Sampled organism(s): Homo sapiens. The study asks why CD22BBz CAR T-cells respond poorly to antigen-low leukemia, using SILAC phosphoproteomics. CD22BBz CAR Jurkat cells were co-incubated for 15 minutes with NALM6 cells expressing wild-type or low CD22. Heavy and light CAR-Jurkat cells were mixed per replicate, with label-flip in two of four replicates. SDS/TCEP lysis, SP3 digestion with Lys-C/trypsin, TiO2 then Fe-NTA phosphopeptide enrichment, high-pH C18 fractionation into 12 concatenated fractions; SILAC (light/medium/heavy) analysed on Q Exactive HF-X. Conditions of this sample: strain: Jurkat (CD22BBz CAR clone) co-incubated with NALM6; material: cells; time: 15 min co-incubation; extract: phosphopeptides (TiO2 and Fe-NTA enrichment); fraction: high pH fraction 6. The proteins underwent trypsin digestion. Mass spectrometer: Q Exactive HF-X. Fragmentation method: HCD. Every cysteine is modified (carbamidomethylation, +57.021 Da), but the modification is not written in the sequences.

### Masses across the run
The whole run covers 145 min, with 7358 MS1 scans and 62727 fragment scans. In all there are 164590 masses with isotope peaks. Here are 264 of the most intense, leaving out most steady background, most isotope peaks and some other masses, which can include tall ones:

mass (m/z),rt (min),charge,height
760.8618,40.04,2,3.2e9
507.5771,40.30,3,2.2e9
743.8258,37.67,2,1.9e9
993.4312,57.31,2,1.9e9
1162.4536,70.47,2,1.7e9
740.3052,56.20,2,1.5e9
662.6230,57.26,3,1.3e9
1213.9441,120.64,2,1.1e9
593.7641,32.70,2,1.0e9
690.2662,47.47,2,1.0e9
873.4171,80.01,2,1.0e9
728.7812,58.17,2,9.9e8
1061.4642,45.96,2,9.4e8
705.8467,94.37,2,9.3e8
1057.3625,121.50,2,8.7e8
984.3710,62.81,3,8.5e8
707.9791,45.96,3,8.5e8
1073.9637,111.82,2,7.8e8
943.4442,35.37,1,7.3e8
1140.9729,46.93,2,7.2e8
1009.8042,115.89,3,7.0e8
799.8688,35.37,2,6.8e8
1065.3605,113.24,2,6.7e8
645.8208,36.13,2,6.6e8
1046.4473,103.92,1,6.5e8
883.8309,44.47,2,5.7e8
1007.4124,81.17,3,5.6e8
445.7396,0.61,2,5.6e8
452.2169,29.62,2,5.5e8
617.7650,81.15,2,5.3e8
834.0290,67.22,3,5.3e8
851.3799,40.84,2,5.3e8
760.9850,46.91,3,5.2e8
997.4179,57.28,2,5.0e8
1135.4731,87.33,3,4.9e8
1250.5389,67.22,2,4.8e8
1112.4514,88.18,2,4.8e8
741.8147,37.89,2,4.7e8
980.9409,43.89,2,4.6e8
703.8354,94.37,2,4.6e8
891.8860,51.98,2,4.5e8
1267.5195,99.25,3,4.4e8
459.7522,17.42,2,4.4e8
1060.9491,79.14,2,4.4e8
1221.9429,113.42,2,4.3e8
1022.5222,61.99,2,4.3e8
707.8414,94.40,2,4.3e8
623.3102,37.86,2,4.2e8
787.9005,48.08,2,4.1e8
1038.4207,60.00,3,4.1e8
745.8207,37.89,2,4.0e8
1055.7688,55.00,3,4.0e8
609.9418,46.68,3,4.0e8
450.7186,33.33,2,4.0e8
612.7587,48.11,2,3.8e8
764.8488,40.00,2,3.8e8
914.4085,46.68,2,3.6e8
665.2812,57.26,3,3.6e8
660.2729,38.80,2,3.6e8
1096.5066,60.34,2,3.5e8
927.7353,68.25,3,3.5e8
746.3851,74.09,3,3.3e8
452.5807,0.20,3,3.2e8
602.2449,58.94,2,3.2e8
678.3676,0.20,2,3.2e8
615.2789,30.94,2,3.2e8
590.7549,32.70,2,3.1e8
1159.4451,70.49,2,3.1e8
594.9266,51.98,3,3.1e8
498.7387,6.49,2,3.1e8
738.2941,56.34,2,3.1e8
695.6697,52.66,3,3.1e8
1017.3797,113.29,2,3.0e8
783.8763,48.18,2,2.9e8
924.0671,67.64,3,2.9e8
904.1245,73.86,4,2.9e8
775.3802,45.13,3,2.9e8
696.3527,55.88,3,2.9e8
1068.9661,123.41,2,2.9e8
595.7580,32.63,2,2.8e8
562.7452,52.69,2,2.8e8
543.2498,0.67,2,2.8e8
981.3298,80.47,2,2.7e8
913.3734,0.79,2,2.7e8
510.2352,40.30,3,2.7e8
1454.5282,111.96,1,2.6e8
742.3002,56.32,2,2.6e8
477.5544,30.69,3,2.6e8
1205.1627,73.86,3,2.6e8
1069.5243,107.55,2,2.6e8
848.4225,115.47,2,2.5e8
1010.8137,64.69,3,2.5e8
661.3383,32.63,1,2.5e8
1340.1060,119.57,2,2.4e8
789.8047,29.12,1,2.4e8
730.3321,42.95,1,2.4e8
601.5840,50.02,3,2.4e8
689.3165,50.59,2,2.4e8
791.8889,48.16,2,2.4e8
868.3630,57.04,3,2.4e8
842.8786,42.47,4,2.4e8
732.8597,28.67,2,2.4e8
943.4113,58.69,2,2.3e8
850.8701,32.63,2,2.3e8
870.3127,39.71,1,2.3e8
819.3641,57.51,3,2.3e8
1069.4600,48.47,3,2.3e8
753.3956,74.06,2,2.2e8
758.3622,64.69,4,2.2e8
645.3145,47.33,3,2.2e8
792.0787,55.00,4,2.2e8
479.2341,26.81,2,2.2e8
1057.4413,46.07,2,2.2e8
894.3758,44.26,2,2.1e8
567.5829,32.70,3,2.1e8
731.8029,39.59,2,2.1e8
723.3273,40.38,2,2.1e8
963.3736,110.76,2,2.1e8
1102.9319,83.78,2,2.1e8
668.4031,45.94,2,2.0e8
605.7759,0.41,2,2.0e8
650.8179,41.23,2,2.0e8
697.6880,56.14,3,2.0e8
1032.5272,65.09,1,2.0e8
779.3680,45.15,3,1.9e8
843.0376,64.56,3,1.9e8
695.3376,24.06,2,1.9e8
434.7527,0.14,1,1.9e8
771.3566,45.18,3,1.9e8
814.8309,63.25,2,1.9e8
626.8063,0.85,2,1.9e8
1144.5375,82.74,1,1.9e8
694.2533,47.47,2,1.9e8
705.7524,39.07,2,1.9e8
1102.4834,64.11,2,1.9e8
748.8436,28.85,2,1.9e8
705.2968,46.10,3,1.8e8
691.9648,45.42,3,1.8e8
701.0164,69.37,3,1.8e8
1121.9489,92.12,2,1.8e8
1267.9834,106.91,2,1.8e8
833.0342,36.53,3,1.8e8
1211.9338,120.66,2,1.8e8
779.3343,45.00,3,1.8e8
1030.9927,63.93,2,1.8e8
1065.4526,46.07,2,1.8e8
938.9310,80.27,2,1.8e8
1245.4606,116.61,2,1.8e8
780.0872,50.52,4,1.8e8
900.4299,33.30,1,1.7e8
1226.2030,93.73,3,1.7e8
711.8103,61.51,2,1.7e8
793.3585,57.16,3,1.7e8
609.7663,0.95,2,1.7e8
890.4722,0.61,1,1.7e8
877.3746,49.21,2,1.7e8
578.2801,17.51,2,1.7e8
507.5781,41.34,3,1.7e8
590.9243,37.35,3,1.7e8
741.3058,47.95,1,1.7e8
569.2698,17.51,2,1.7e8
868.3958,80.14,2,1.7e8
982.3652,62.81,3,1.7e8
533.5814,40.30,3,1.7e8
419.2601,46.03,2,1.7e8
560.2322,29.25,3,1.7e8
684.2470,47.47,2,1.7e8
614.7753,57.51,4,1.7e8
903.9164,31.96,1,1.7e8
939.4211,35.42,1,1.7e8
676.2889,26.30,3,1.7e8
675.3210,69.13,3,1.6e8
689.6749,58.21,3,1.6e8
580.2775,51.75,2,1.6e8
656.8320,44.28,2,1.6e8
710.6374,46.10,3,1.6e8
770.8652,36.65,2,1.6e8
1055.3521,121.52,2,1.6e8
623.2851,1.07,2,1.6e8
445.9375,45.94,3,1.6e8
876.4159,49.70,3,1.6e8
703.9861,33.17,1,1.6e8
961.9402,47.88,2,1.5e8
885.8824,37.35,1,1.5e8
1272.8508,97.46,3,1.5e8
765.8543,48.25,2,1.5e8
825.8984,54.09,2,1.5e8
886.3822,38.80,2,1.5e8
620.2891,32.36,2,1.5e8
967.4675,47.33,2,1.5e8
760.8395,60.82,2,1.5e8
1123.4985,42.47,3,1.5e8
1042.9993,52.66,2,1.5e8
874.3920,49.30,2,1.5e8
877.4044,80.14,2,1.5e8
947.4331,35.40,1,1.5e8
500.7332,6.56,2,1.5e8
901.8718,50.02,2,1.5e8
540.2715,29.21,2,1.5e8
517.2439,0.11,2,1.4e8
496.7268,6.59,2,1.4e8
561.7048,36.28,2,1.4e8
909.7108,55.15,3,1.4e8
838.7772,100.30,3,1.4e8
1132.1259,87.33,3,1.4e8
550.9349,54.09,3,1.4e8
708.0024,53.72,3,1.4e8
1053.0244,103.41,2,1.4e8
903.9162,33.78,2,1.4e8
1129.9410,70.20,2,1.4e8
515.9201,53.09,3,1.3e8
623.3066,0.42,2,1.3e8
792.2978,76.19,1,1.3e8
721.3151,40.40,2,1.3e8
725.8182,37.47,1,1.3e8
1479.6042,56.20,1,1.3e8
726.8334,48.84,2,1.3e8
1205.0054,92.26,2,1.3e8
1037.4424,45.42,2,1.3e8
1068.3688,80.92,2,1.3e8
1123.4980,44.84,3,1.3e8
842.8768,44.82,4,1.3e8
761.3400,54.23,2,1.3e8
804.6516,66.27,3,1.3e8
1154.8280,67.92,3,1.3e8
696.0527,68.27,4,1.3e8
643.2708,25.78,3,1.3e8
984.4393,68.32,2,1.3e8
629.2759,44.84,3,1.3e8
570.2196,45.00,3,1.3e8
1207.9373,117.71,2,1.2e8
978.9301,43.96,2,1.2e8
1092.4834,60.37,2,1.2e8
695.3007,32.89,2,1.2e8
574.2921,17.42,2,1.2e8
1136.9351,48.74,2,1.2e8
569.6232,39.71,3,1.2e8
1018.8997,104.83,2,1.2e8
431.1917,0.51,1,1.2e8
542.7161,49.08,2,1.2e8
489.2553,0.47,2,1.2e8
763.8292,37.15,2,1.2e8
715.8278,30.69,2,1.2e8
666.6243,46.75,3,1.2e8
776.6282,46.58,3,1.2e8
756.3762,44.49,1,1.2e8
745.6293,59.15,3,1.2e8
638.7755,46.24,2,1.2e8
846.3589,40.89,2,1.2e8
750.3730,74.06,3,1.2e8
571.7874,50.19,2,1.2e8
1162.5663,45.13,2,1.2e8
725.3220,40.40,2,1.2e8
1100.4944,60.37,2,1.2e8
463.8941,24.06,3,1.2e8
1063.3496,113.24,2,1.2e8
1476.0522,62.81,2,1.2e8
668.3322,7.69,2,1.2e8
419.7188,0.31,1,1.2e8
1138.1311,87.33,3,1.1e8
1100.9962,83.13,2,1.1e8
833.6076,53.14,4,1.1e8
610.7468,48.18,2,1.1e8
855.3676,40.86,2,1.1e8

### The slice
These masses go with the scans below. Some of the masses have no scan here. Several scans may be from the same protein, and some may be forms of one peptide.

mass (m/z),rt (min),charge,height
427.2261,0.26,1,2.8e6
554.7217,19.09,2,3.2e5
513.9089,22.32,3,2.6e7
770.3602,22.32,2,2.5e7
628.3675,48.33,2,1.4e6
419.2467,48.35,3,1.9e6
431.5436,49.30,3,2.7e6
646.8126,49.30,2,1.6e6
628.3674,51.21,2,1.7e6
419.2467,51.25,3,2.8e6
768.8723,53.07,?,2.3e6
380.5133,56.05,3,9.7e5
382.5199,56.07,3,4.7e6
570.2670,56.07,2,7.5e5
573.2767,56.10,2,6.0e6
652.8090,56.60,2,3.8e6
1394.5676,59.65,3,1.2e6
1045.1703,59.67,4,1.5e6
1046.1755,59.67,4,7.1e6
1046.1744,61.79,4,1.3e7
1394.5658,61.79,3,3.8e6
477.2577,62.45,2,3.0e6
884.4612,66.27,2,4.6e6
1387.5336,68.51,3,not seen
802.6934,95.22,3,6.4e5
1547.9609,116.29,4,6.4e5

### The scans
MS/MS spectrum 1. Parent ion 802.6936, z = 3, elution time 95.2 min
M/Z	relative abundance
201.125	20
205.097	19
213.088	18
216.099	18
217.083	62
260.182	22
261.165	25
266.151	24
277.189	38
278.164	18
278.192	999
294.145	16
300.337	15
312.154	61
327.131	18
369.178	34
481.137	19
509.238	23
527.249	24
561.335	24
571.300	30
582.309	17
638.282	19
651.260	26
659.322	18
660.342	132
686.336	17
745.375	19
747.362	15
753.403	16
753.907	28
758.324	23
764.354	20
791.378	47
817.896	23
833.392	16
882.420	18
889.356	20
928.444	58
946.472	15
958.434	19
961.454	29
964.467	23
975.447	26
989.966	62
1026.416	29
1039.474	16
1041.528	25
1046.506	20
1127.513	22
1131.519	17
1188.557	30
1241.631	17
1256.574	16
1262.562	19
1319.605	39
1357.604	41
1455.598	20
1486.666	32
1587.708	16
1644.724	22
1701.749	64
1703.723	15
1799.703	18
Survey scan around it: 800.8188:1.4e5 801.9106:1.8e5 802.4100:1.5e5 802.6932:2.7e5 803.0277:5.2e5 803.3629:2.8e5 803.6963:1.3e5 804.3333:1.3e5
Annotation: 278.192 y2 +PR[+6.0201] | 758.324 y6 | 889.356 y7 +M | 1026.416 y8 +H | 217.083 b2 +ES | 260.182 y2-H2O | 261.165 y2-NH3 | 660.342 y6-H3PO4 | 791.378 y7-H3PO4 | 928.444 y8-H3PO4 | 1041.528 y9-H3PO4 | 1241.631 y11-H3PO4 | 817.896 y14-H3PO4++ | 882.420 y15-H3PO4++ | 961.454 y17-H3PO4++ | 989.966 y18-H3PO4++ | 1046.506 y19-H3PO4++ | 312.154 b3-H2O | 369.178 b4-H2O | 527.249 b6-H2O | 958.434 b18-H3PO4++ | 201.125 int. SL | 213.088 int. DP | 216.099 int. GGT | 481.137 int. PS[+79.9663]TD
Proposed peptides:
1) ESLGGTETEYSLLHMPS[+79.9663]TDPR[+6.0201] [0.75]
2) ESLGGTETEYSLLHMPST[+79.9663]DPR[+6.0201] [0.25]
The site of the modification is ambiguous.
Protein: Germinal center-associated signaling and motility protein (GCSAM, Q8N6F7)

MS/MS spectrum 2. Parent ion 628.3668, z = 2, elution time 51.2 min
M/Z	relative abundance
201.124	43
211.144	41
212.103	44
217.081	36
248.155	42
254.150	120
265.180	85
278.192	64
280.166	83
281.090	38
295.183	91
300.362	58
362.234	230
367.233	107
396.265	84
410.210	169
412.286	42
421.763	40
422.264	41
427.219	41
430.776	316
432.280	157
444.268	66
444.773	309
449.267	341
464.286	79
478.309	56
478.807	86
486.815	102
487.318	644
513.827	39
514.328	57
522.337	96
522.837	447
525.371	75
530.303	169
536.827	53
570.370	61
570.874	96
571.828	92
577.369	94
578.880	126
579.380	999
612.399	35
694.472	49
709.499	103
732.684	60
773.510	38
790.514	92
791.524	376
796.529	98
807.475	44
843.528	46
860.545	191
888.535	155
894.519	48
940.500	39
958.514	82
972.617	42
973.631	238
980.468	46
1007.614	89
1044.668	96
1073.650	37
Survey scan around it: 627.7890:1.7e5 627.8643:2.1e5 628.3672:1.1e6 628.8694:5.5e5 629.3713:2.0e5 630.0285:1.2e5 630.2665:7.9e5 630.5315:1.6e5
Annotation: 265.180 y2 +NK[+4.0251] | 362.234 y3 +P | 449.267 y4 +S | 694.472 y6 +LK[+4.0251] | 791.524 y7 +P | 396.265 y7++ | 958.514 y8 +S[+79.9663] | 571.828 y10++ +AI | 807.475 b7 | 248.155 y2-NH3 | 773.510 y7-H2O | 860.545 y8-H3PO4 | 430.776 y8-H3PO4++ | 973.631 y9-H3PO4 | 487.318 y9-H3PO4++ | 1044.668 y10-H3PO4 | 522.837 y10-H3PO4++ | 367.233 b4-H3PO4 | 464.286 b5-H3PO4 | 577.369 b6-H3PO4 | 709.499 b7-H3PO4 | 796.529 b8-H3PO4 | 1007.614 b10-H3PO4 | 579.380 parent-H3PO4++ | 211.144 int. PL | 212.103 int. PN | 281.090 int. IS[+79.9663]
Proposed peptides:
1) IAIS[+79.9663]PLK[+4.0251]SPNK[+4.0251] [0.99]
Protein: Protein lin-54 homolog (LIN54, Q6MZP7)

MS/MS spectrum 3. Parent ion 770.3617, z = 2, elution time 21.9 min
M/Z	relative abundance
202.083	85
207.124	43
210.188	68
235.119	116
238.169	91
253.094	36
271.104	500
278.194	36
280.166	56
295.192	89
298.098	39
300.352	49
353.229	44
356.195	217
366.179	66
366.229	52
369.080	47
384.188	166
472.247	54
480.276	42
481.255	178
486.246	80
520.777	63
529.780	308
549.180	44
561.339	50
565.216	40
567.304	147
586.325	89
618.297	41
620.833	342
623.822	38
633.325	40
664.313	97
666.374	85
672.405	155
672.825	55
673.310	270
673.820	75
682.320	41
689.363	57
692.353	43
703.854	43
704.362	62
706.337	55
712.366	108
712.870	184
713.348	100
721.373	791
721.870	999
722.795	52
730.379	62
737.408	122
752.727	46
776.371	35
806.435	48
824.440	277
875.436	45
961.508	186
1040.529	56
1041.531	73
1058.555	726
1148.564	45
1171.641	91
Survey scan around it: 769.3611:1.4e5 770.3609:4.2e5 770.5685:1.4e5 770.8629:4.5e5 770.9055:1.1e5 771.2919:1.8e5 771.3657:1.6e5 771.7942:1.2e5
Annotation: 238.169 y2 +SK[+4.0251] | 295.192 y3 +G | 366.229 y4 +A | 480.276 y5 +N | 567.304 y6 +S | 666.374 y7 +V | 737.408 y8 +A | 824.440 y9 +S | 961.508 y10 +H | 481.255 y10++ | 1058.555 y11 +P | 529.780 y11++ | 1171.641 y12 +L | 586.325 y12++ | 202.083 b2 +SN | 369.080 b3 +S[+79.9663] | 806.435 y9-H2O | 472.247 y10-H2O++ | 1040.529 y11-H2O | 1041.531 y11-NH3 | 520.777 y11-H2O++ | 620.833 y13-H3PO4++ | 271.104 b3-H3PO4 | 384.188 b4-H3PO4 | 618.297 b6-H3PO4 | 776.371 b8-H3PO4 | 875.436 b9-H3PO4 | 721.373 parent-H3PO4++ | 207.124 int. PH-CO | 235.119 int. PH | 721.870 parent-H3PO4++ isotope
Proposed peptides:
1) SNS[+79.9663]LPHSAVSNAGSK[+4.0251] [0.98]
Protein: WD repeat-containing protein 20 (WDR20, Q8TBZ3)

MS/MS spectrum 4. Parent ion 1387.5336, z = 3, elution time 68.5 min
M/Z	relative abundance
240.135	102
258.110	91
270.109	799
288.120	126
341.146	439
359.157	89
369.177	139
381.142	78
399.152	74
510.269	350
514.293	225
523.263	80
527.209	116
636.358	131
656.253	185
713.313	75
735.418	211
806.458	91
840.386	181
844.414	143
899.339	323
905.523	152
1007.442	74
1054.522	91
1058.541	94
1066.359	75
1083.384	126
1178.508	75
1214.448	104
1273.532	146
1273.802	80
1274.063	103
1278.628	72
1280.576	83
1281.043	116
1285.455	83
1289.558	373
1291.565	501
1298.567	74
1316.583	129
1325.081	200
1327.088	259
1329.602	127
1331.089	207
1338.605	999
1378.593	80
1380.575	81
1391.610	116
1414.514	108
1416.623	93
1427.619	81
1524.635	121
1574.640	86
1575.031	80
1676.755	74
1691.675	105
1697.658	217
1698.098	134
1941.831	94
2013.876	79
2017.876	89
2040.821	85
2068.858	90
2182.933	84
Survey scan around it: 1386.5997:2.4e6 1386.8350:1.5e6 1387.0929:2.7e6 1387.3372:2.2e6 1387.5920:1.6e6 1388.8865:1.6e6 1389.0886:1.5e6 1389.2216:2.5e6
Annotation: 510.269 y4 | 840.386 y7 +SQD | 1054.522 y9 +TI | 2013.876 y17 | 1007.442 y17++ | 1289.558 y22++ | 1325.081 y23++ +A | 270.109 b3 +[-17.0265]-QAS | 399.152 b4 +E | 527.209 b5 +Q | 656.253 b6 +E | 899.339 b8 +NE | 1281.043 y22-NH3++ | 381.142 b4-H2O | 1083.384 b10-H3PO4 | 1414.514 b13-H3PO4 | 288.120 int. ASE | 341.146 int. QDP | 359.157 int. QET | 369.177 int. AEAP
Proposed peptides:
1) [-17.0265]-QASEQENEDS[+79.9663]MAEAPESNHPEDQETMETISQDPEHK [0.90]
Protein: tRNA (adenine(58)-N(1))-methyltransferase non-catalytic subunit TRM6 (TRMT6, Q9UJA5)

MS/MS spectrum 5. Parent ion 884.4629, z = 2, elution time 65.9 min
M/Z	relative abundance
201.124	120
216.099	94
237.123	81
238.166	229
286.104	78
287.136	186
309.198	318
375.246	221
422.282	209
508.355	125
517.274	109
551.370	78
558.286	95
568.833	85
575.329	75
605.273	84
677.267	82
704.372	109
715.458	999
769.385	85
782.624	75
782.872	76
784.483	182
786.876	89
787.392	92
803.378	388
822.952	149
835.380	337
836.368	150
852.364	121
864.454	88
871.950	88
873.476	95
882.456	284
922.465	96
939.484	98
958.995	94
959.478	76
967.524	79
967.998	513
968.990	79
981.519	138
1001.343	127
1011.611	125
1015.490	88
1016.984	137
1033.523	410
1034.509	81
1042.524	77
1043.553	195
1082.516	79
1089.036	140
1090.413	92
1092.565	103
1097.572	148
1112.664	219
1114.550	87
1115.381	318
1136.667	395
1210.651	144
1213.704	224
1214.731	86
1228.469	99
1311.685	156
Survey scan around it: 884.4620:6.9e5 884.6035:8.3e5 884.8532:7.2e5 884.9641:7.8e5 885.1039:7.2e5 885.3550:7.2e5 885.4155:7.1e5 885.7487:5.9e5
Annotation: 309.198 y3 +AGR[+6.0201] | 422.282 y4 +I | 715.458 y7 +PPV | 882.456 y8 +S[+79.9663] | 981.519 y9 +V | 1210.651 y11 +TQ | 1311.685 y12 +T | 558.286 b6 | 787.392 b8 +TQ | 784.483 y8-H3PO4 | 864.454 y8-H2O | 1011.611 y10-H3PO4 | 1092.565 y10-NH3 | 1112.664 y11-H3PO4 | 1213.704 y12-H3PO4 | 769.385 b8-H2O | 287.136 int. TGQ
Proposed peptides:
1) AVTGQTTQVS[+79.9663]PPVIAGR[+6.0201] [0.99]
Protein: Protein lin-54 homolog (LIN54, Q6MZP7)

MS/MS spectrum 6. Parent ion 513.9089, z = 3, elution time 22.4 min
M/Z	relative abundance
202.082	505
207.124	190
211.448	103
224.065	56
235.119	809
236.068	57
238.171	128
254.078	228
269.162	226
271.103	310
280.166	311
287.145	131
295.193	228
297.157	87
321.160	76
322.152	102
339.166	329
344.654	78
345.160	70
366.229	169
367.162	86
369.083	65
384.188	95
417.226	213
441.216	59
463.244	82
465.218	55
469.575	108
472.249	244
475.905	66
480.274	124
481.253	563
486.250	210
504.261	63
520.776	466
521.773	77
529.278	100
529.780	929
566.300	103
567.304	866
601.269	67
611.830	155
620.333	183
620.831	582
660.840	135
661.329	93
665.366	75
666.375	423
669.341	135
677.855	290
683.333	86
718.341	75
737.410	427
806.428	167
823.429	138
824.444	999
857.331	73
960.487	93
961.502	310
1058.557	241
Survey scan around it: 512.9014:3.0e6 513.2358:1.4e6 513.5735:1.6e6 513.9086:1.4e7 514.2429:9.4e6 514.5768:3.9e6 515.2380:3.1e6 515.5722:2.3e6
The same neutral mass as scan 3, at another charge. Shared peaks include that scan's y6, y7, y8, y9, y10, y10++, y11 and y11++.
Annotation: 238.171 y2 +SK[+4.0251] | 295.193 y3 +G | 366.229 y4 +A | 480.274 y5 +N | 567.304 y6 +S | 666.375 y7 +V | 737.410 y8 +A | 824.444 y9 +S | 961.502 y10 +H | 481.253 y10++ | 1058.557 y11 +P | 529.780 y11++ | 202.082 b2 +SN | 369.083 b3 +S[+79.9663] | 463.244 y5-NH3 | 806.428 y9-H2O | 472.249 y10-H2O++ | 520.776 y11-H2O++ | 620.831 y13-H3PO4++ | 677.855 y14-H3PO4++ | 271.103 b3-H3PO4 | 384.188 b4-H3PO4 | 857.331 b8-NH3 | 207.124 int. PH-CO | 235.119 int. PH | 322.152 int. PHS
Proposed peptides:
1) SNS[+79.9663]LPHSAVSNAGSK[+4.0251] [0.98]
Protein: WD repeat-containing protein 20 (WDR20, Q8TBZ3)

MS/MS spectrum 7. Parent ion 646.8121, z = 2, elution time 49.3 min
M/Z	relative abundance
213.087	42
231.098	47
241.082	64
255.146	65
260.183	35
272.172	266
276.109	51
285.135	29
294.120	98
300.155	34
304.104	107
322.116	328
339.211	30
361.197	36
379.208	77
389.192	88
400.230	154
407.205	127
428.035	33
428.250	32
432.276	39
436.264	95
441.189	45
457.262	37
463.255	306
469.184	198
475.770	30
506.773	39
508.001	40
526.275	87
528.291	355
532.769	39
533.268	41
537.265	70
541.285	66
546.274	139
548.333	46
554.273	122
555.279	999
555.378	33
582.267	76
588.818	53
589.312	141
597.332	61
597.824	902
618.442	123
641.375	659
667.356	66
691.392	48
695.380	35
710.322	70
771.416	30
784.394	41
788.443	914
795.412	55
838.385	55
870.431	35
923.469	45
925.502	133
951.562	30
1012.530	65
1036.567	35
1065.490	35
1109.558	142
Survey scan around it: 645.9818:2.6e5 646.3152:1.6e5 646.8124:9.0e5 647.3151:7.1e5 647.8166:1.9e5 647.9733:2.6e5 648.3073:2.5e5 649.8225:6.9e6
Annotation: 272.172 y2 +PR | 400.230 y3 +Q | 528.291 y4 +Q | 641.375 y5 +L | 788.443 y6 +F | 925.502 y7 +H | 463.255 y7++ | 1012.530 y8 +S | 506.773 y8++ | 255.146 y2-NH3 | 771.416 y6-NH3 | 541.285 y9-H3PO4++ | 407.205 b4-H3PO4 | 554.273 b5-H3PO4 | 667.356 b6-H3PO4 | 795.412 b7-H3PO4 | 923.469 b8-H3PO4 | 597.824 parent-H3PO4++ | 285.135 int. HF | 526.275 int. HFLQ
Proposed peptides:
1) IS[+79.9663]SHFLQQPR [0.98]
Protein: Germinal center-associated signaling and motility protein (GCSAM, Q8N6F7)

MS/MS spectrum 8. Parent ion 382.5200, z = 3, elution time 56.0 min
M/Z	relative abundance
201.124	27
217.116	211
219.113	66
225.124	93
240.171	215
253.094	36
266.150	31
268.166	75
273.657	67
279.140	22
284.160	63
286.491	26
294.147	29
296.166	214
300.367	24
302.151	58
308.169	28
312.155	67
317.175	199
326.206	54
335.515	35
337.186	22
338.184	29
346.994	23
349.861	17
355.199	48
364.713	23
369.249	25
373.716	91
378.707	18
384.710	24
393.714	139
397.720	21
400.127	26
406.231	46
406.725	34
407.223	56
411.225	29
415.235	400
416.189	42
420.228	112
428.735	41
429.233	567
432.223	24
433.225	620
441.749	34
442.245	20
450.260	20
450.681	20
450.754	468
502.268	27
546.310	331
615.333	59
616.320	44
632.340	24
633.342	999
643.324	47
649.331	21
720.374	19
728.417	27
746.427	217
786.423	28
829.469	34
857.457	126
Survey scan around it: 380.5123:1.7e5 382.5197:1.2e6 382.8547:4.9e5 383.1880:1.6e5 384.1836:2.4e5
Annotation: 296.166 y2 +DR[+6.0201] | 433.225 y3 +H | 217.116 y3++ | 546.310 y4 +L | 273.657 y4++ | 633.342 y5 +S | 317.175 y5++ | 746.427 y6 +L | 373.716 y6++ | 219.113 b2 +FA | 400.127 b3 +T[+79.9663] | 279.140 y2-NH3 | 615.333 y5-H2O | 616.320 y5-NH3 | 308.169 y5-H2O++ | 728.417 y6-H2O | 364.713 y6-H2O++ | 829.469 y7-H3PO4 | 450.754 y8-H3PO4++ | 302.151 b3-H3PO4 | 415.235 b4-H3PO4 | 502.268 b5-H3PO4 | 349.861 parent-H3PO4+++ | 201.124 int. LS | 253.094 int. HD | 338.184 int. SLH
Proposed peptides:
1) FAT[+79.9663]LSLHDR[+6.0201] [0.99]
Protein: WD repeat-containing protein 20 (WDR20, Q8TBZ3)

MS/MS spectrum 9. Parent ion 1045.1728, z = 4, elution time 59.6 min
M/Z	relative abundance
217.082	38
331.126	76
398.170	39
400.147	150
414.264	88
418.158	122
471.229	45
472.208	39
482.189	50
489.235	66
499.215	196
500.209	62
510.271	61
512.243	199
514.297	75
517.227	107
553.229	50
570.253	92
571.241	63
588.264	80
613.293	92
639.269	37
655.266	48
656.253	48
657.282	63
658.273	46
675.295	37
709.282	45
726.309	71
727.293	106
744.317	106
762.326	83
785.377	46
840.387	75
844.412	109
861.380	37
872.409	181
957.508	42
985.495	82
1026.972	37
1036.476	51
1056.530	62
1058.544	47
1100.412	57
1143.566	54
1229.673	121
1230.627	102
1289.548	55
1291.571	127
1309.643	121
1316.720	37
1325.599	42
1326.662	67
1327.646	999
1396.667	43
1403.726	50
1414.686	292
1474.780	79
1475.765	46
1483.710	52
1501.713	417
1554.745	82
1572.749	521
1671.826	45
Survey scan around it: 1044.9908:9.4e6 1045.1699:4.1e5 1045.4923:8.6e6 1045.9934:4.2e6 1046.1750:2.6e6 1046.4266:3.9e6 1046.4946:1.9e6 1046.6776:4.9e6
Annotation: 510.271 y4 | 840.387 y7 +SQD | 1289.548 y22++ | 398.170 b4-H2O | 655.266 b6-H2O | 656.253 b6-NH3 | 1100.412 b10-H3PO4
Proposed peptides:
1) QASEQENEDS[+79.9663]MAEAPESNHPEDQETMETISQDPEHK [0.40]
2) QAS[+79.9663]EQENEDSMAEAPESNHPEDQETMETISQDPEHK [0.05]
3) none of these [0.55]
The site of the modification is ambiguous.
Protein: tRNA (adenine(58)-N(1))-methyltransferase non-catalytic subunit TRM6 (TRMT6, Q9UJA5), if the peptide is right

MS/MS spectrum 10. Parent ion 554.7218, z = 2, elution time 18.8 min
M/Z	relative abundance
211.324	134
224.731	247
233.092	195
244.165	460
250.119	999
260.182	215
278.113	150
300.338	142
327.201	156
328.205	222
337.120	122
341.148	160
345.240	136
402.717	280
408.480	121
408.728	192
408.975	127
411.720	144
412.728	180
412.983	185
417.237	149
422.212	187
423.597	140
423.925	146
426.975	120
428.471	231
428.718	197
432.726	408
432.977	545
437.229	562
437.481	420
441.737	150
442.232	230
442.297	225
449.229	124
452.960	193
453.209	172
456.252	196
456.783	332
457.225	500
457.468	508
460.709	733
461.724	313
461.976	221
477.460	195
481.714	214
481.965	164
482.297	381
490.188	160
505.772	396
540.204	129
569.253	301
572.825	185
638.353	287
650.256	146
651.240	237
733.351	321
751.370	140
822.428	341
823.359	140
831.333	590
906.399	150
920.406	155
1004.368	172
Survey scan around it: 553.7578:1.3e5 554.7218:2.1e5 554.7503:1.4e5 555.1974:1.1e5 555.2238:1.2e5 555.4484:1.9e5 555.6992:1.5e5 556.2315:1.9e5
Annotation: 244.165 y2 +PK | 540.204 y4 +DT[+79.9663] | 831.333 y6 +YQ | 278.113 b2 +NY | 327.201 y3-H3PO4 | 442.232 y4-H3PO4 | 650.256 y5-H2O | 651.240 y5-NH3 | 733.351 y6-H3PO4 | 250.119 a2
Proposed peptides:
1) NYYQDT[+79.9663]PK [0.99]
Protein: Nucleolar protein 16 (NOP16, Q9Y3C1)

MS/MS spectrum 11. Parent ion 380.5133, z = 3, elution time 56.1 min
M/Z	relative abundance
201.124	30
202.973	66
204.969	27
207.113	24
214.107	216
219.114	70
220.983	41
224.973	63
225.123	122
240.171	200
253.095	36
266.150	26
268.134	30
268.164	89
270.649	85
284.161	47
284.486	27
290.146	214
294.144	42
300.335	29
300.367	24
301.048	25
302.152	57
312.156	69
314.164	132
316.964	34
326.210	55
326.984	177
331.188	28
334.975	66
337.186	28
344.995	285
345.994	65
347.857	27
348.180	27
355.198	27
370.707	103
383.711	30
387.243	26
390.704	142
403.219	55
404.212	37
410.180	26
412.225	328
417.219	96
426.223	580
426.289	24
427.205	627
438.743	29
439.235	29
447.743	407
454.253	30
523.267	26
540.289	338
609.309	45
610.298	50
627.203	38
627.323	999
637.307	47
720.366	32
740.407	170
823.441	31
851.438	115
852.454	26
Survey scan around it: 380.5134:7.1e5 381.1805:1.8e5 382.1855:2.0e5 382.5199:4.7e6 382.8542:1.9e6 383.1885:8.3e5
Relative to scan 8, the neutral mass is about 6.02 Da lighter. Shared peaks include scan 8's b2. Shifted by that mass, divided by the ion's charge: that scan's y2 to 290.146, y3 to 427.205, y3++ to 214.107, y4 to 540.289, y4++ to 270.649.
Annotation: 290.146 y2 +DR | 427.205 y3 +H | 214.107 y3++ | 540.289 y4 +L | 270.649 y4++ | 627.323 y5 +S | 314.164 y5++ | 740.407 y6 +L | 370.707 y6++ | 219.114 b2 +FA | 410.180 y3-NH3 | 523.267 y4-NH3 | 609.309 y5-H2O | 610.298 y5-NH3 | 823.441 y7-H3PO4 | 412.225 y7-H3PO4++ | 447.743 y8-H3PO4++ | 302.152 b3-H3PO4 | 347.857 parent-H3PO4+++ | 201.124 int. LS | 253.095 int. HD
Proposed peptides:
1) FAT[+79.9663]LSLHDR [0.99]
Protein: WD repeat-containing protein 20 (WDR20, Q8TBZ3)

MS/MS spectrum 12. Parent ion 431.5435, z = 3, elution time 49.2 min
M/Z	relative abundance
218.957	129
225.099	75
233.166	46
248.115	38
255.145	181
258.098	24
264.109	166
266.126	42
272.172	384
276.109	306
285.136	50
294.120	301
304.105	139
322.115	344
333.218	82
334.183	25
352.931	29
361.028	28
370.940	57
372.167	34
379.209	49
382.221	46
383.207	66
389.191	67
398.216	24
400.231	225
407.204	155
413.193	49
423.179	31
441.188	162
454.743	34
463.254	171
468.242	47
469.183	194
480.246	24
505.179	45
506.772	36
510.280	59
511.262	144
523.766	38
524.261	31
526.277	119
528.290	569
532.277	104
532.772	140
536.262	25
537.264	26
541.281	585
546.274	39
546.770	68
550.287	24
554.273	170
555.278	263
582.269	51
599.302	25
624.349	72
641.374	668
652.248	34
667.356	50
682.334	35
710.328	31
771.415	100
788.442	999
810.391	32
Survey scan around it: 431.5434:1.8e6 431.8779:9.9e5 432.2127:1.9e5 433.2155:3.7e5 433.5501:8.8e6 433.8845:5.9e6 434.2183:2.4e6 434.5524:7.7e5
The same neutral mass as scan 7, in a different charge state and at about the same time. Recurring here: scan 7's y2, y3, y4, y5, y6, y7++ and y8++.
Annotation: 272.172 y2 +PR | 400.231 y3 +Q | 528.290 y4 +Q | 641.374 y5 +L | 788.442 y6 +F | 463.254 y7++ +H | 506.772 y8++ +S | 505.179 b4 | 652.248 b5 +F | 255.145 y2-NH3 | 382.221 y3-H2O | 383.207 y3-NH3 | 510.280 y4-H2O | 511.262 y4-NH3 | 624.349 y5-NH3 | 771.415 y6-NH3 | 454.743 y7-NH3++ | 541.281 y9-H3PO4++ | 407.204 b4-H3PO4 | 554.273 b5-H3PO4 | 667.356 b6-H3PO4 | 334.183 b6-H3PO4++ | 398.216 b7-H3PO4++ | 225.099 int. SH | 285.136 int. HF | 372.167 int. SHF | 526.277 int. HFLQ
Proposed peptides:
1) IS[+79.9663]SHFLQQPR [0.85]
2) ISS[+79.9663]HFLQQPR [0.10]
The site of the modification is ambiguous.
Protein: Germinal center-associated signaling and motility protein (GCSAM, Q8N6F7)

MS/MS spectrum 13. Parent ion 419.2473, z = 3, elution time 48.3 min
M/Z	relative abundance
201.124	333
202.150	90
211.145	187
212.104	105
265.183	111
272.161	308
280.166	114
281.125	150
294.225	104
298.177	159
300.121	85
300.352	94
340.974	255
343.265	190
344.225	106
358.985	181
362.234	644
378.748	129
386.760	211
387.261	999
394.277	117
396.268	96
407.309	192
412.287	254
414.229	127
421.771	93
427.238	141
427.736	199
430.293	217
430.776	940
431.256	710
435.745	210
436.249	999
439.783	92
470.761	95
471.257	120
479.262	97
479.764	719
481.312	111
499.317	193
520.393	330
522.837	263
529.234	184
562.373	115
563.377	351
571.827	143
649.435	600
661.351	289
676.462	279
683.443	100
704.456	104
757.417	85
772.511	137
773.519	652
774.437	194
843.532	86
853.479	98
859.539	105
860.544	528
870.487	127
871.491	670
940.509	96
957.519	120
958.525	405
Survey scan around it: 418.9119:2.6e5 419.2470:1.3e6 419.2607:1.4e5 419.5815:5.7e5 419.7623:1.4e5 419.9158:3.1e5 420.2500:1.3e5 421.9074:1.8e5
Same neutral mass as scan 2, at another charge, but 3 min earlier. A modification may sit on another residue here, which would move the fragments between the two sites. Recurring here: scan 2's y2, y3, y8 and y10++.
Annotation: 265.183 y2 +NK[+4.0251] | 362.234 y3 +P | 529.234 y4 +S[+79.9663] | 661.351 y5 +K[+4.0251] | 774.437 y6 +L | 871.491 y7 +P | 436.249 y7++ | 958.525 y8 +S | 479.764 y8++ | 571.827 y10++ +AI | 344.225 y3-H2O | 431.256 y4-H3PO4 | 563.377 y5-H3PO4 | 676.462 y6-H3PO4 | 757.417 y6-NH3 | 773.519 y7-H3PO4 | 853.479 y7-H2O | 387.261 y7-H3PO4++ | 427.238 y7-H2O++ | 427.736 y7-NH3++ | 860.544 y8-H3PO4 | 940.509 y8-H2O | 430.776 y8-H3PO4++ | 470.761 y8-H2O++ | 471.257 y8-NH3++ | 522.837 y10-H3PO4++ | 201.124 int. IS | 211.145 int. PL | 212.104 int. PN | 272.161 int. AIS | 280.166 int. ISP-H2O | 298.177 int. ISP | 343.265 int. PLK[+4.0251]
Proposed peptides:
1) IAISPLK[+4.0251]S[+79.9663]PNK[+4.0251] [0.99]
Protein: Protein lin-54 homolog (LIN54, Q6MZP7)

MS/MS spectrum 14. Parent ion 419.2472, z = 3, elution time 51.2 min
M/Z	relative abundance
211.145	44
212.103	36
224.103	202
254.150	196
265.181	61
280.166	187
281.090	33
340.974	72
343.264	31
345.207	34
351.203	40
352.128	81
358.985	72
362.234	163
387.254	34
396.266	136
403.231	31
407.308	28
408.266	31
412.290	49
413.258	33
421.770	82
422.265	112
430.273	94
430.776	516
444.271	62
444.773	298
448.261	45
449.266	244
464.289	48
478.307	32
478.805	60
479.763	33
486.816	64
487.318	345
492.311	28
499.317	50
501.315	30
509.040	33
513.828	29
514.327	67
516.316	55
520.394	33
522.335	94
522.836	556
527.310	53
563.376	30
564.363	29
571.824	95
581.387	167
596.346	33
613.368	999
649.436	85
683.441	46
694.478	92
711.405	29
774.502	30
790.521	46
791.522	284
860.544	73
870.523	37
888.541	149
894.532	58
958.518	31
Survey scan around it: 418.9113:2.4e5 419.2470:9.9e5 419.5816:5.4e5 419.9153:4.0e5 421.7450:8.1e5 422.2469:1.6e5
Same precursor as scan 13, but 3 min later. A modification may sit on another residue here, which would move the fragments between the two sites. The peaks in common include scan 13's y2, y3, y8, y8++ and y10++.
Annotation: 265.181 y2 +NK[+4.0251] | 362.234 y3 +P | 449.266 y4 +S | 581.387 y5 +K[+4.0251] | 694.478 y6 +L | 791.522 y7 +P | 396.266 y7++ | 958.518 y8 +S[+79.9663] | 479.763 y8++ | 571.824 y10++ +AI | 345.207 y3-NH3 | 563.376 y5-H2O | 564.363 y5-NH3 | 774.502 y7-NH3 | 860.544 y8-H3PO4 | 430.776 y8-H3PO4++ | 487.318 y9-H3PO4++ | 522.836 y10-H3PO4++ | 464.289 b5-H3PO4 | 211.145 int. PL | 212.103 int. PN | 281.090 int. IS[+79.9663] | 343.264 int. PLK[+4.0251] | 352.128 int. AIS[+79.9663]
Proposed peptides:
1) IAIS[+79.9663]PLK[+4.0251]SPNK[+4.0251] [0.99]
Protein: Protein lin-54 homolog (LIN54, Q6MZP7)

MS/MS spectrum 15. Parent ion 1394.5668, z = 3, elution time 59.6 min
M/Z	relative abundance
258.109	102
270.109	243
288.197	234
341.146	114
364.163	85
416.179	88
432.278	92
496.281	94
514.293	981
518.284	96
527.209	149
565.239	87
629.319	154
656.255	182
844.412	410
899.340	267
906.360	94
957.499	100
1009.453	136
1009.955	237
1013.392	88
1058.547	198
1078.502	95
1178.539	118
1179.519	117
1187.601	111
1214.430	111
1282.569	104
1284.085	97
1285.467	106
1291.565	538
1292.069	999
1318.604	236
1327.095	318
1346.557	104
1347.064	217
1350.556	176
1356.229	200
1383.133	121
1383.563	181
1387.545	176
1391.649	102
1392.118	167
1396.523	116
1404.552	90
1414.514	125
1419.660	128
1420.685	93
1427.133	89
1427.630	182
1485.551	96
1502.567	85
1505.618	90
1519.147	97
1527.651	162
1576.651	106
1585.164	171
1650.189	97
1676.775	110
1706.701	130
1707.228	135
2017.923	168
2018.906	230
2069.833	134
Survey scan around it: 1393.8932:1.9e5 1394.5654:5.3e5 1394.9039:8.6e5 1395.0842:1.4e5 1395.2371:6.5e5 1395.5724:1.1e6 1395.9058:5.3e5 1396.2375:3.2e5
Annotation: 288.197 y2 +HK[+4.0251] | 514.293 y4 +PE | 629.319 y5 +D | 844.412 y7 +SQ | 957.499 y8 +I | 1058.547 y9 +T | 1187.601 y10 +E | 1318.604 y11 +M | 1419.660 y12 +T | 1676.775 y14 +QE | 2017.923 y17 +PED | 1009.453 y17++ | 1178.539 y20++ +SNH | 1291.565 y22++ +PE | 1327.095 y23++ +A | 1427.133 y25++ +AE | 416.179 b4 | 496.281 y4-H2O | 1282.569 y22-H2O++ | 270.109 b3-NH3 | 527.209 b5-NH3 | 656.255 b6-NH3 | 899.340 b8-NH3 | 1013.392 b9-H2O | 1502.567 b14-H3PO4 | 1383.563 b25-H3PO4++ | 258.109 int. EQ | 341.146 int. QDP | 364.163 int. HPE | 565.239 int. PESNH | 1009.955 y17++ isotope | 1292.069 y22++ isotope | 1427.630 y25++ isotope
Proposed peptides:
1) QASEQENEDS[+79.9663]MAEAPESNHPEDQETMETISQDPEHK[+4.0251] [0.90]
Protein: tRNA (adenine(58)-N(1))-methyltransferase non-catalytic subunit TRM6 (TRMT6, Q9UJA5)

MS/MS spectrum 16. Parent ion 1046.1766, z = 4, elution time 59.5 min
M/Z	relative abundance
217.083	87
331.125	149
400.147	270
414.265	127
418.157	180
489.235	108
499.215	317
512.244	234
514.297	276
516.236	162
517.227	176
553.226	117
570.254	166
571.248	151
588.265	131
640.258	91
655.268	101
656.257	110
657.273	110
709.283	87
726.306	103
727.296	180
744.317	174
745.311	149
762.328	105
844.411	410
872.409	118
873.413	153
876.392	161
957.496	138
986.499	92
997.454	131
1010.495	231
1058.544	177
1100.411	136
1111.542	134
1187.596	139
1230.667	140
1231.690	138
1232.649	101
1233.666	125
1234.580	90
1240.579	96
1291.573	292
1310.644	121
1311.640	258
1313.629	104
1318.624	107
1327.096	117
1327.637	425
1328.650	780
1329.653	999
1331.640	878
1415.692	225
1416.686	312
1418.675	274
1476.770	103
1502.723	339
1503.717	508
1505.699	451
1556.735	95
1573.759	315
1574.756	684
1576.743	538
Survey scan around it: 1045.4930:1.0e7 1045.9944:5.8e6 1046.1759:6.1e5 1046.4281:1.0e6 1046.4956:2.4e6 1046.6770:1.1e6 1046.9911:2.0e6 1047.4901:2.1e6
Same neutral mass as scan 15, at another charge and at about the same time. The peaks in common include that scan's y4, y7, y8, y9, y10, y11, y22++ and y23++.
Annotation: 514.297 y4 | 844.411 y7 +SQD | 957.496 y8 +I | 1058.544 y9 +T | 1187.596 y10 +E | 1318.624 y11 +M | 1291.573 y22++ | 1327.096 y23++ +A | 655.268 b6-H2O | 656.257 b6-NH3 | 1100.411 b10-H3PO4
Proposed peptides:
1) QASEQENEDS[+79.9663]MAEAPESNHPEDQETMETISQDPEHK[+4.0251] [0.70]
2) QAS[+79.9663]EQENEDSMAEAPESNHPEDQETMETISQDPEHK[+4.0251] [0.15]
The site of the modification is ambiguous.
Protein: tRNA (adenine(58)-N(1))-methyltransferase non-catalytic subunit TRM6 (TRMT6, Q9UJA5)

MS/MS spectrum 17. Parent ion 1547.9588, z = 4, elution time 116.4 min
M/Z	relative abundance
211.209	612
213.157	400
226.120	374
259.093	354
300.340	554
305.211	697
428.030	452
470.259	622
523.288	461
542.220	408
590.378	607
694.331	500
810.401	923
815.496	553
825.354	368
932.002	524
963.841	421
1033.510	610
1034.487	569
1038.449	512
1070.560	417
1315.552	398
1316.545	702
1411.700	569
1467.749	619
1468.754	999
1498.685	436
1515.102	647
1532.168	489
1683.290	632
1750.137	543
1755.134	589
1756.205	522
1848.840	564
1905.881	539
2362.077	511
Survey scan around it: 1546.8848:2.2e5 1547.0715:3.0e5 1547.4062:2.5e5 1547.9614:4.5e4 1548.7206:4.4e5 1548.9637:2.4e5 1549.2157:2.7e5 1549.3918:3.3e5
Annotation: none
Proposed peptides: unassigned

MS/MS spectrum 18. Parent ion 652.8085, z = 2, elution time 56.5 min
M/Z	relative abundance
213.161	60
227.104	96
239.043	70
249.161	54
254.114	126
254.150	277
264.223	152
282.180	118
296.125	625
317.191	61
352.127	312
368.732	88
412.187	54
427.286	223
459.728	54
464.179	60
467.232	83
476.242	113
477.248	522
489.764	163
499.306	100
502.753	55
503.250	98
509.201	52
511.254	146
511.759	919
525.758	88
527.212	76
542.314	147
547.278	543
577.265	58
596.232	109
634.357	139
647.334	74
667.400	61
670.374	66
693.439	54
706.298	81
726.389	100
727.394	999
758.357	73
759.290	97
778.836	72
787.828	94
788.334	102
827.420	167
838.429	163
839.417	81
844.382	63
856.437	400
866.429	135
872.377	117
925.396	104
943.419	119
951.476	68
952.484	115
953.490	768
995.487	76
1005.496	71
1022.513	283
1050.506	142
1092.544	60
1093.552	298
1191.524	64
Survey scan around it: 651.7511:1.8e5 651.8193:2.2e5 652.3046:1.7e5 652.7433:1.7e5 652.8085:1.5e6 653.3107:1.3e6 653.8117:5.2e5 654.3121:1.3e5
Annotation: 264.223 y2 +LK[+4.0251] | 427.286 y3 +Y | 542.314 y4 +D | 670.374 y5 +Q | 727.394 y6 +G | 856.437 y7 +E | 953.490 y8 +P | 477.248 y8++ | 1191.524 y10 +AS[+79.9663] | 352.127 b3 +IAS[+79.9663] | 838.429 y7-H2O | 839.417 y7-NH3 | 1022.513 y9-H3PO4 | 511.759 y9-H3PO4++ | 1093.552 y10-H3PO4 | 547.278 y10-H3PO4++ | 254.150 b3-H3PO4 | 943.419 b9-H3PO4 | 227.104 int. PE | 239.043 int. AS[+79.9663] | 412.187 int. PEGQ | 464.179 int. GQDY | 527.212 int. PEGQD
Proposed peptides:
1) IAS[+79.9663]PEGQDYLK[+4.0251] [0.99]
Protein: RNA-splicing ligase RtcB homolog (RTCB, Q9Y3I0)

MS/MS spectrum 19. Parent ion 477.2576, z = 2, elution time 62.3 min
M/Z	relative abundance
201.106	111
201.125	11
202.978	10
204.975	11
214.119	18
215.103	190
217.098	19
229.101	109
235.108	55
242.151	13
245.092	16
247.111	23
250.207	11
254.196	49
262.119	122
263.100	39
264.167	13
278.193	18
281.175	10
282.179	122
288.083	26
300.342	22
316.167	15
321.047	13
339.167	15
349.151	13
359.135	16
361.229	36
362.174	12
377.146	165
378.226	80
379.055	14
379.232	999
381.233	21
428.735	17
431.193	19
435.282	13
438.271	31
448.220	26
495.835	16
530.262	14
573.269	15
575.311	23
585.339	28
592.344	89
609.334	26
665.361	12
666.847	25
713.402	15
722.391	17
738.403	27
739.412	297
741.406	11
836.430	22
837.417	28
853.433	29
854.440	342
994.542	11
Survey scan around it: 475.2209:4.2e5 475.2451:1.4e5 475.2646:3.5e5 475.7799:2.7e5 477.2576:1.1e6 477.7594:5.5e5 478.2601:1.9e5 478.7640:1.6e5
Annotation: 282.179 y2 +MK[+4.0251] | 379.232 y3 +P | 592.344 y5 +NV | 739.412 y6 +F | 854.440 y7 +D | 215.103 b2 +VD | 362.174 b3 +F | 264.167 y2-H2O | 722.391 y6-NH3 | 836.430 y7-H2O | 837.417 y7-NH3 | 201.106 int. PM-CO | 214.119 int. NV | 229.101 int. PM | 262.119 int. FN | 377.146 int. DFN
Proposed peptides:
1) VDFNVPMK[+4.0251] [0.99]
Protein: Phosphoglycerate kinase 1 (PGK1, P00558) (or a close relative)

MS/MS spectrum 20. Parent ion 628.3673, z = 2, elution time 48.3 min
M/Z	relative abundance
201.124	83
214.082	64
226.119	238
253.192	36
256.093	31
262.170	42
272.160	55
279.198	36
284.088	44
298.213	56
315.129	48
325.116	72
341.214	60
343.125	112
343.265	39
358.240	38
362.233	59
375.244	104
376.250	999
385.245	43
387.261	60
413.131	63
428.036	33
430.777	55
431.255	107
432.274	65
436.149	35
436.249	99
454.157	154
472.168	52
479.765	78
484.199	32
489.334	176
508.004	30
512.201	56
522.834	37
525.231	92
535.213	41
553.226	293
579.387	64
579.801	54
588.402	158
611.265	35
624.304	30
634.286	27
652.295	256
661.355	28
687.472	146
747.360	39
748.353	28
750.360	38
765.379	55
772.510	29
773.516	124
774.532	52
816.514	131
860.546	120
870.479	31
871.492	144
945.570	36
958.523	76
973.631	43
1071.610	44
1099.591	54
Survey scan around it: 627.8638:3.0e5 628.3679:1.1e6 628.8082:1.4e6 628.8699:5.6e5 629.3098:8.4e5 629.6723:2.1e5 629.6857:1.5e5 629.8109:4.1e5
Same neutral mass as scan 13, in a different charge state and at about the same time. The peaks in common include that scan's y3, y5, y7, y7++, y8 and y8++.
Annotation: 362.233 y3 +PNK[+4.0251] | 661.355 y5 +K[+4.0251]S[+79.9663] | 871.492 y7 +PL | 436.249 y7++ | 958.523 y8 +S | 479.765 y8++ | 1071.610 y9 +I | 298.213 b3 +IAI | 385.245 b4 +S | 431.255 y4-H3PO4 | 773.516 y7-H3PO4 | 387.261 y7-H3PO4++ | 860.546 y8-H3PO4 | 430.777 y8-H3PO4++ | 973.631 y9-H3PO4 | 522.834 y10-H3PO4++ | 272.160 int. AIS | 343.265 int. PLK[+4.0251]
Proposed peptides:
1) IAISPLK[+4.0251]S[+79.9663]PNK[+4.0251] [0.99]
Protein: Protein lin-54 homolog (LIN54, Q6MZP7)

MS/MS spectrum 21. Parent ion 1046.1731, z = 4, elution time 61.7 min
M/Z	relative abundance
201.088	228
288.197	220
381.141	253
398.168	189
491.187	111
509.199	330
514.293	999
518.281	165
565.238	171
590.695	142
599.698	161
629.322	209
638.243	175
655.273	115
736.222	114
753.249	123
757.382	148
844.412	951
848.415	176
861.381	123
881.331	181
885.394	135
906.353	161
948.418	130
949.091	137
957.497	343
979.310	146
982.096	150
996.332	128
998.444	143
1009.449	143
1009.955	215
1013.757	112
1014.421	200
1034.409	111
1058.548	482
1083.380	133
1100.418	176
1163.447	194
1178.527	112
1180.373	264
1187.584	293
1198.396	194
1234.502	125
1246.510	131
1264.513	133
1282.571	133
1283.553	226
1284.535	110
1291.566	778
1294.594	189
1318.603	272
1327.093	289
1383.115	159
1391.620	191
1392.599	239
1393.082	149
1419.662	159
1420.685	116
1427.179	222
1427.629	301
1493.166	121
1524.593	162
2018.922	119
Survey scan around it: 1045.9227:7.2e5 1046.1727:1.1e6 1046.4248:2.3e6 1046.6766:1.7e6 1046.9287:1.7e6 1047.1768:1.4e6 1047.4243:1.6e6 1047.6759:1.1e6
Same neutral mass as scan 15, at another charge, but 2 min later. A modification may sit on another residue here, which would move the fragments between the two sites. The peaks in common include scan 15's y9, y10, y11, y12, y17++, y20++, y22++ and y23++.
Annotation: 288.197 y2 +HK[+4.0251] | 514.293 y4 +PE | 629.322 y5 +D | 757.382 y6 +Q | 844.412 y7 +S | 957.497 y8 +I | 1058.548 y9 +T | 1187.584 y10 +E | 1318.603 y11 +M | 1419.662 y12 +T | 1009.449 y17++ | 1178.527 y20++ +SNH | 1291.566 y22++ +PE | 861.381 y22+++ | 1327.093 y23++ +A | 1391.620 y24++ +E | 753.249 b6 | 996.332 b8 +NE | 1198.396 b10 +DS | 1282.571 y22-H2O++ | 1383.115 y24-NH3++ | 398.168 b4-H3PO4 | 655.273 b6-H3PO4 | 736.222 b6-NH3 | 979.310 b8-NH3 | 1100.418 b10-H3PO4 | 1180.373 b10-H2O | 201.088 int. AE | 565.238 int. PESNH | 1009.955 y17++ isotope
Proposed peptides:
1) QAS[+79.9663]EQENEDSMAEAPESNHPEDQETMETISQDPEHK[+4.0251] [0.99]
Protein: tRNA (adenine(58)-N(1))-methyltransferase non-catalytic subunit TRM6 (TRMT6, Q9UJA5)

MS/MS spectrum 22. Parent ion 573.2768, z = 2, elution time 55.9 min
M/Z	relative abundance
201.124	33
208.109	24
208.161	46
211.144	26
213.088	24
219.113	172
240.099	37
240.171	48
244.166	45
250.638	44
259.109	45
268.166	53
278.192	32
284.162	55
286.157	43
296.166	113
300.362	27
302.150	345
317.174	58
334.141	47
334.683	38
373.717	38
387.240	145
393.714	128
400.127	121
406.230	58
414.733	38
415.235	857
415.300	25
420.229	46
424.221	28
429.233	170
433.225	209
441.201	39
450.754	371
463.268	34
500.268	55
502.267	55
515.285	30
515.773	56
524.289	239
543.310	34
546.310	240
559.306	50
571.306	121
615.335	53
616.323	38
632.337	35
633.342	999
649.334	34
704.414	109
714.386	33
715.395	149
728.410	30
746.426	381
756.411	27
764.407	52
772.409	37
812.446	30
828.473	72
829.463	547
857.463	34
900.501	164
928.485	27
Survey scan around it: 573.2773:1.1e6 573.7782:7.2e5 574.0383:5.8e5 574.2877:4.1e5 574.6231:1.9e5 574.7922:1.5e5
The same neutral mass as scan 8, at another charge and at about the same time. Recurring here: scan 8's b3, y2, y3, y4, y5, y5++, y6 and y6++.
Annotation: 296.166 y2 +DR[+6.0201] | 433.225 y3 +H | 546.310 y4 +L | 633.342 y5 +S | 317.174 y5++ | 746.426 y6 +L | 373.717 y6++ | 219.113 b2 +FA | 400.127 b3 +T[+79.9663] | 615.335 y5-H2O | 728.410 y6-H2O | 829.463 y7-H3PO4 | 900.501 y8-H3PO4 | 450.754 y8-H3PO4++ | 302.150 b3-H3PO4 | 415.235 b4-H3PO4 | 502.267 b5-H3PO4 | 524.289 parent-H3PO4++ | 201.124 int. LS
Proposed peptides:
1) FAT[+79.9663]LSLHDR[+6.0201] [0.99]
Protein: WD repeat-containing protein 20 (WDR20, Q8TBZ3)

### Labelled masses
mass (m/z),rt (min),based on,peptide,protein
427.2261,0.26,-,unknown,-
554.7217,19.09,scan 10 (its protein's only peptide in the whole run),NYYQDT[+79.9663]PK,NOP16 (rests on one peptide)
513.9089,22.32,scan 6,SNS[+79.9663]LPHSAVSNAGSK[+4.0251],WDR20
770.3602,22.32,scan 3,SNS[+79.9663]LPHSAVSNAGSK[+4.0251],WDR20
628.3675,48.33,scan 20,IAISPLK[+4.0251]S[+79.9663]PNK[+4.0251],LIN54
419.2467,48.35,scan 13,IAISPLK[+4.0251]S[+79.9663]PNK[+4.0251],LIN54
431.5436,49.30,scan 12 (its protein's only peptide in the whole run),IS[+79.9663]SHFLQQPR (site uncertain),GCSAM (rests on one peptide)
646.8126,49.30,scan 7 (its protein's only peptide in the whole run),IS[+79.9663]SHFLQQPR,GCSAM (rests on one peptide)
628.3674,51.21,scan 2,IAIS[+79.9663]PLK[+4.0251]SPNK[+4.0251],LIN54
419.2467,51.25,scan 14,IAIS[+79.9663]PLK[+4.0251]SPNK[+4.0251],LIN54
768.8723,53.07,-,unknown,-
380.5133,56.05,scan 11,FAT[+79.9663]LSLHDR,WDR20
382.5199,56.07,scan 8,FAT[+79.9663]LSLHDR[+6.0201],WDR20
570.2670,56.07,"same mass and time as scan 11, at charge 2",FAT[+79.9663]LSLHDR,WDR20
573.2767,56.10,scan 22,FAT[+79.9663]LSLHDR[+6.0201],WDR20
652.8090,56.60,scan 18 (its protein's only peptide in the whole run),IAS[+79.9663]PEGQDYLK[+4.0251],RTCB (rests on one peptide)
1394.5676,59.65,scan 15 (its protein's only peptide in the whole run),QASEQENEDS[+79.9663]MAEAPESNHPEDQETMETISQDPEHK[+4.0251],TRMT6 (rests on one peptide)
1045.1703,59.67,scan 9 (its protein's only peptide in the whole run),QASEQENEDS[+79.9663]MAEAPESNHPEDQETMETISQDPEHK (only a guess),"TRMT6, if the peptide is right (rests on one peptide)"
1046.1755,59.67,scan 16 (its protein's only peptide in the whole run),QASEQENEDS[+79.9663]MAEAPESNHPEDQETMETISQDPEHK[+4.0251] (site uncertain),TRMT6 (rests on one peptide)
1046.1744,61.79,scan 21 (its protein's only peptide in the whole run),QAS[+79.9663]EQENEDSMAEAPESNHPEDQETMETISQDPEHK[+4.0251],TRMT6 (rests on one peptide)
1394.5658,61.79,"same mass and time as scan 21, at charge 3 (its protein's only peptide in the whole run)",QAS[+79.9663]EQENEDSMAEAPESNHPEDQETMETISQDPEHK[+4.0251],TRMT6 (rests on one peptide)
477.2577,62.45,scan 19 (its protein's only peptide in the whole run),VDFNVPMK[+4.0251],PGK1 (or a close relative) (rests on one peptide)
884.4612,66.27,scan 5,AVTGQTTQVS[+79.9663]PPVIAGR[+6.0201],LIN54
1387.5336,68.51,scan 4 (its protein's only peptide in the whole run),[-17.0265]-QASEQENEDS[+79.9663]MAEAPESNHPEDQETMETISQDPEHK,TRMT6 (rests on one peptide)
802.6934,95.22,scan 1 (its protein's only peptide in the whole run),ESLGGTETEYSLLHMPS[+79.9663]TDPR[+6.0201] (site uncertain),GCSAM (rests on one peptide)
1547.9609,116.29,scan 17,unknown,-

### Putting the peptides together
- Scans 1, 7 and 12: 2 peptides of Germinal center-associated signaling and motility protein (GCSAM, Q8N6F7). These scans cover residues 119-139 and 156-165 of its 178 residues.
- Scans 2, 5, 13, 14 and 20: 2 peptides of Protein lin-54 homolog (LIN54, Q6MZP7). These scans cover residues 255-271 and 307-317 of its 749 residues.
- Scans 3, 6, 8, 11 and 22: 2 peptides of WD repeat-containing protein 20 (WDR20, Q8TBZ3). These scans cover residues 432-446 and 461-469 of its 569 residues.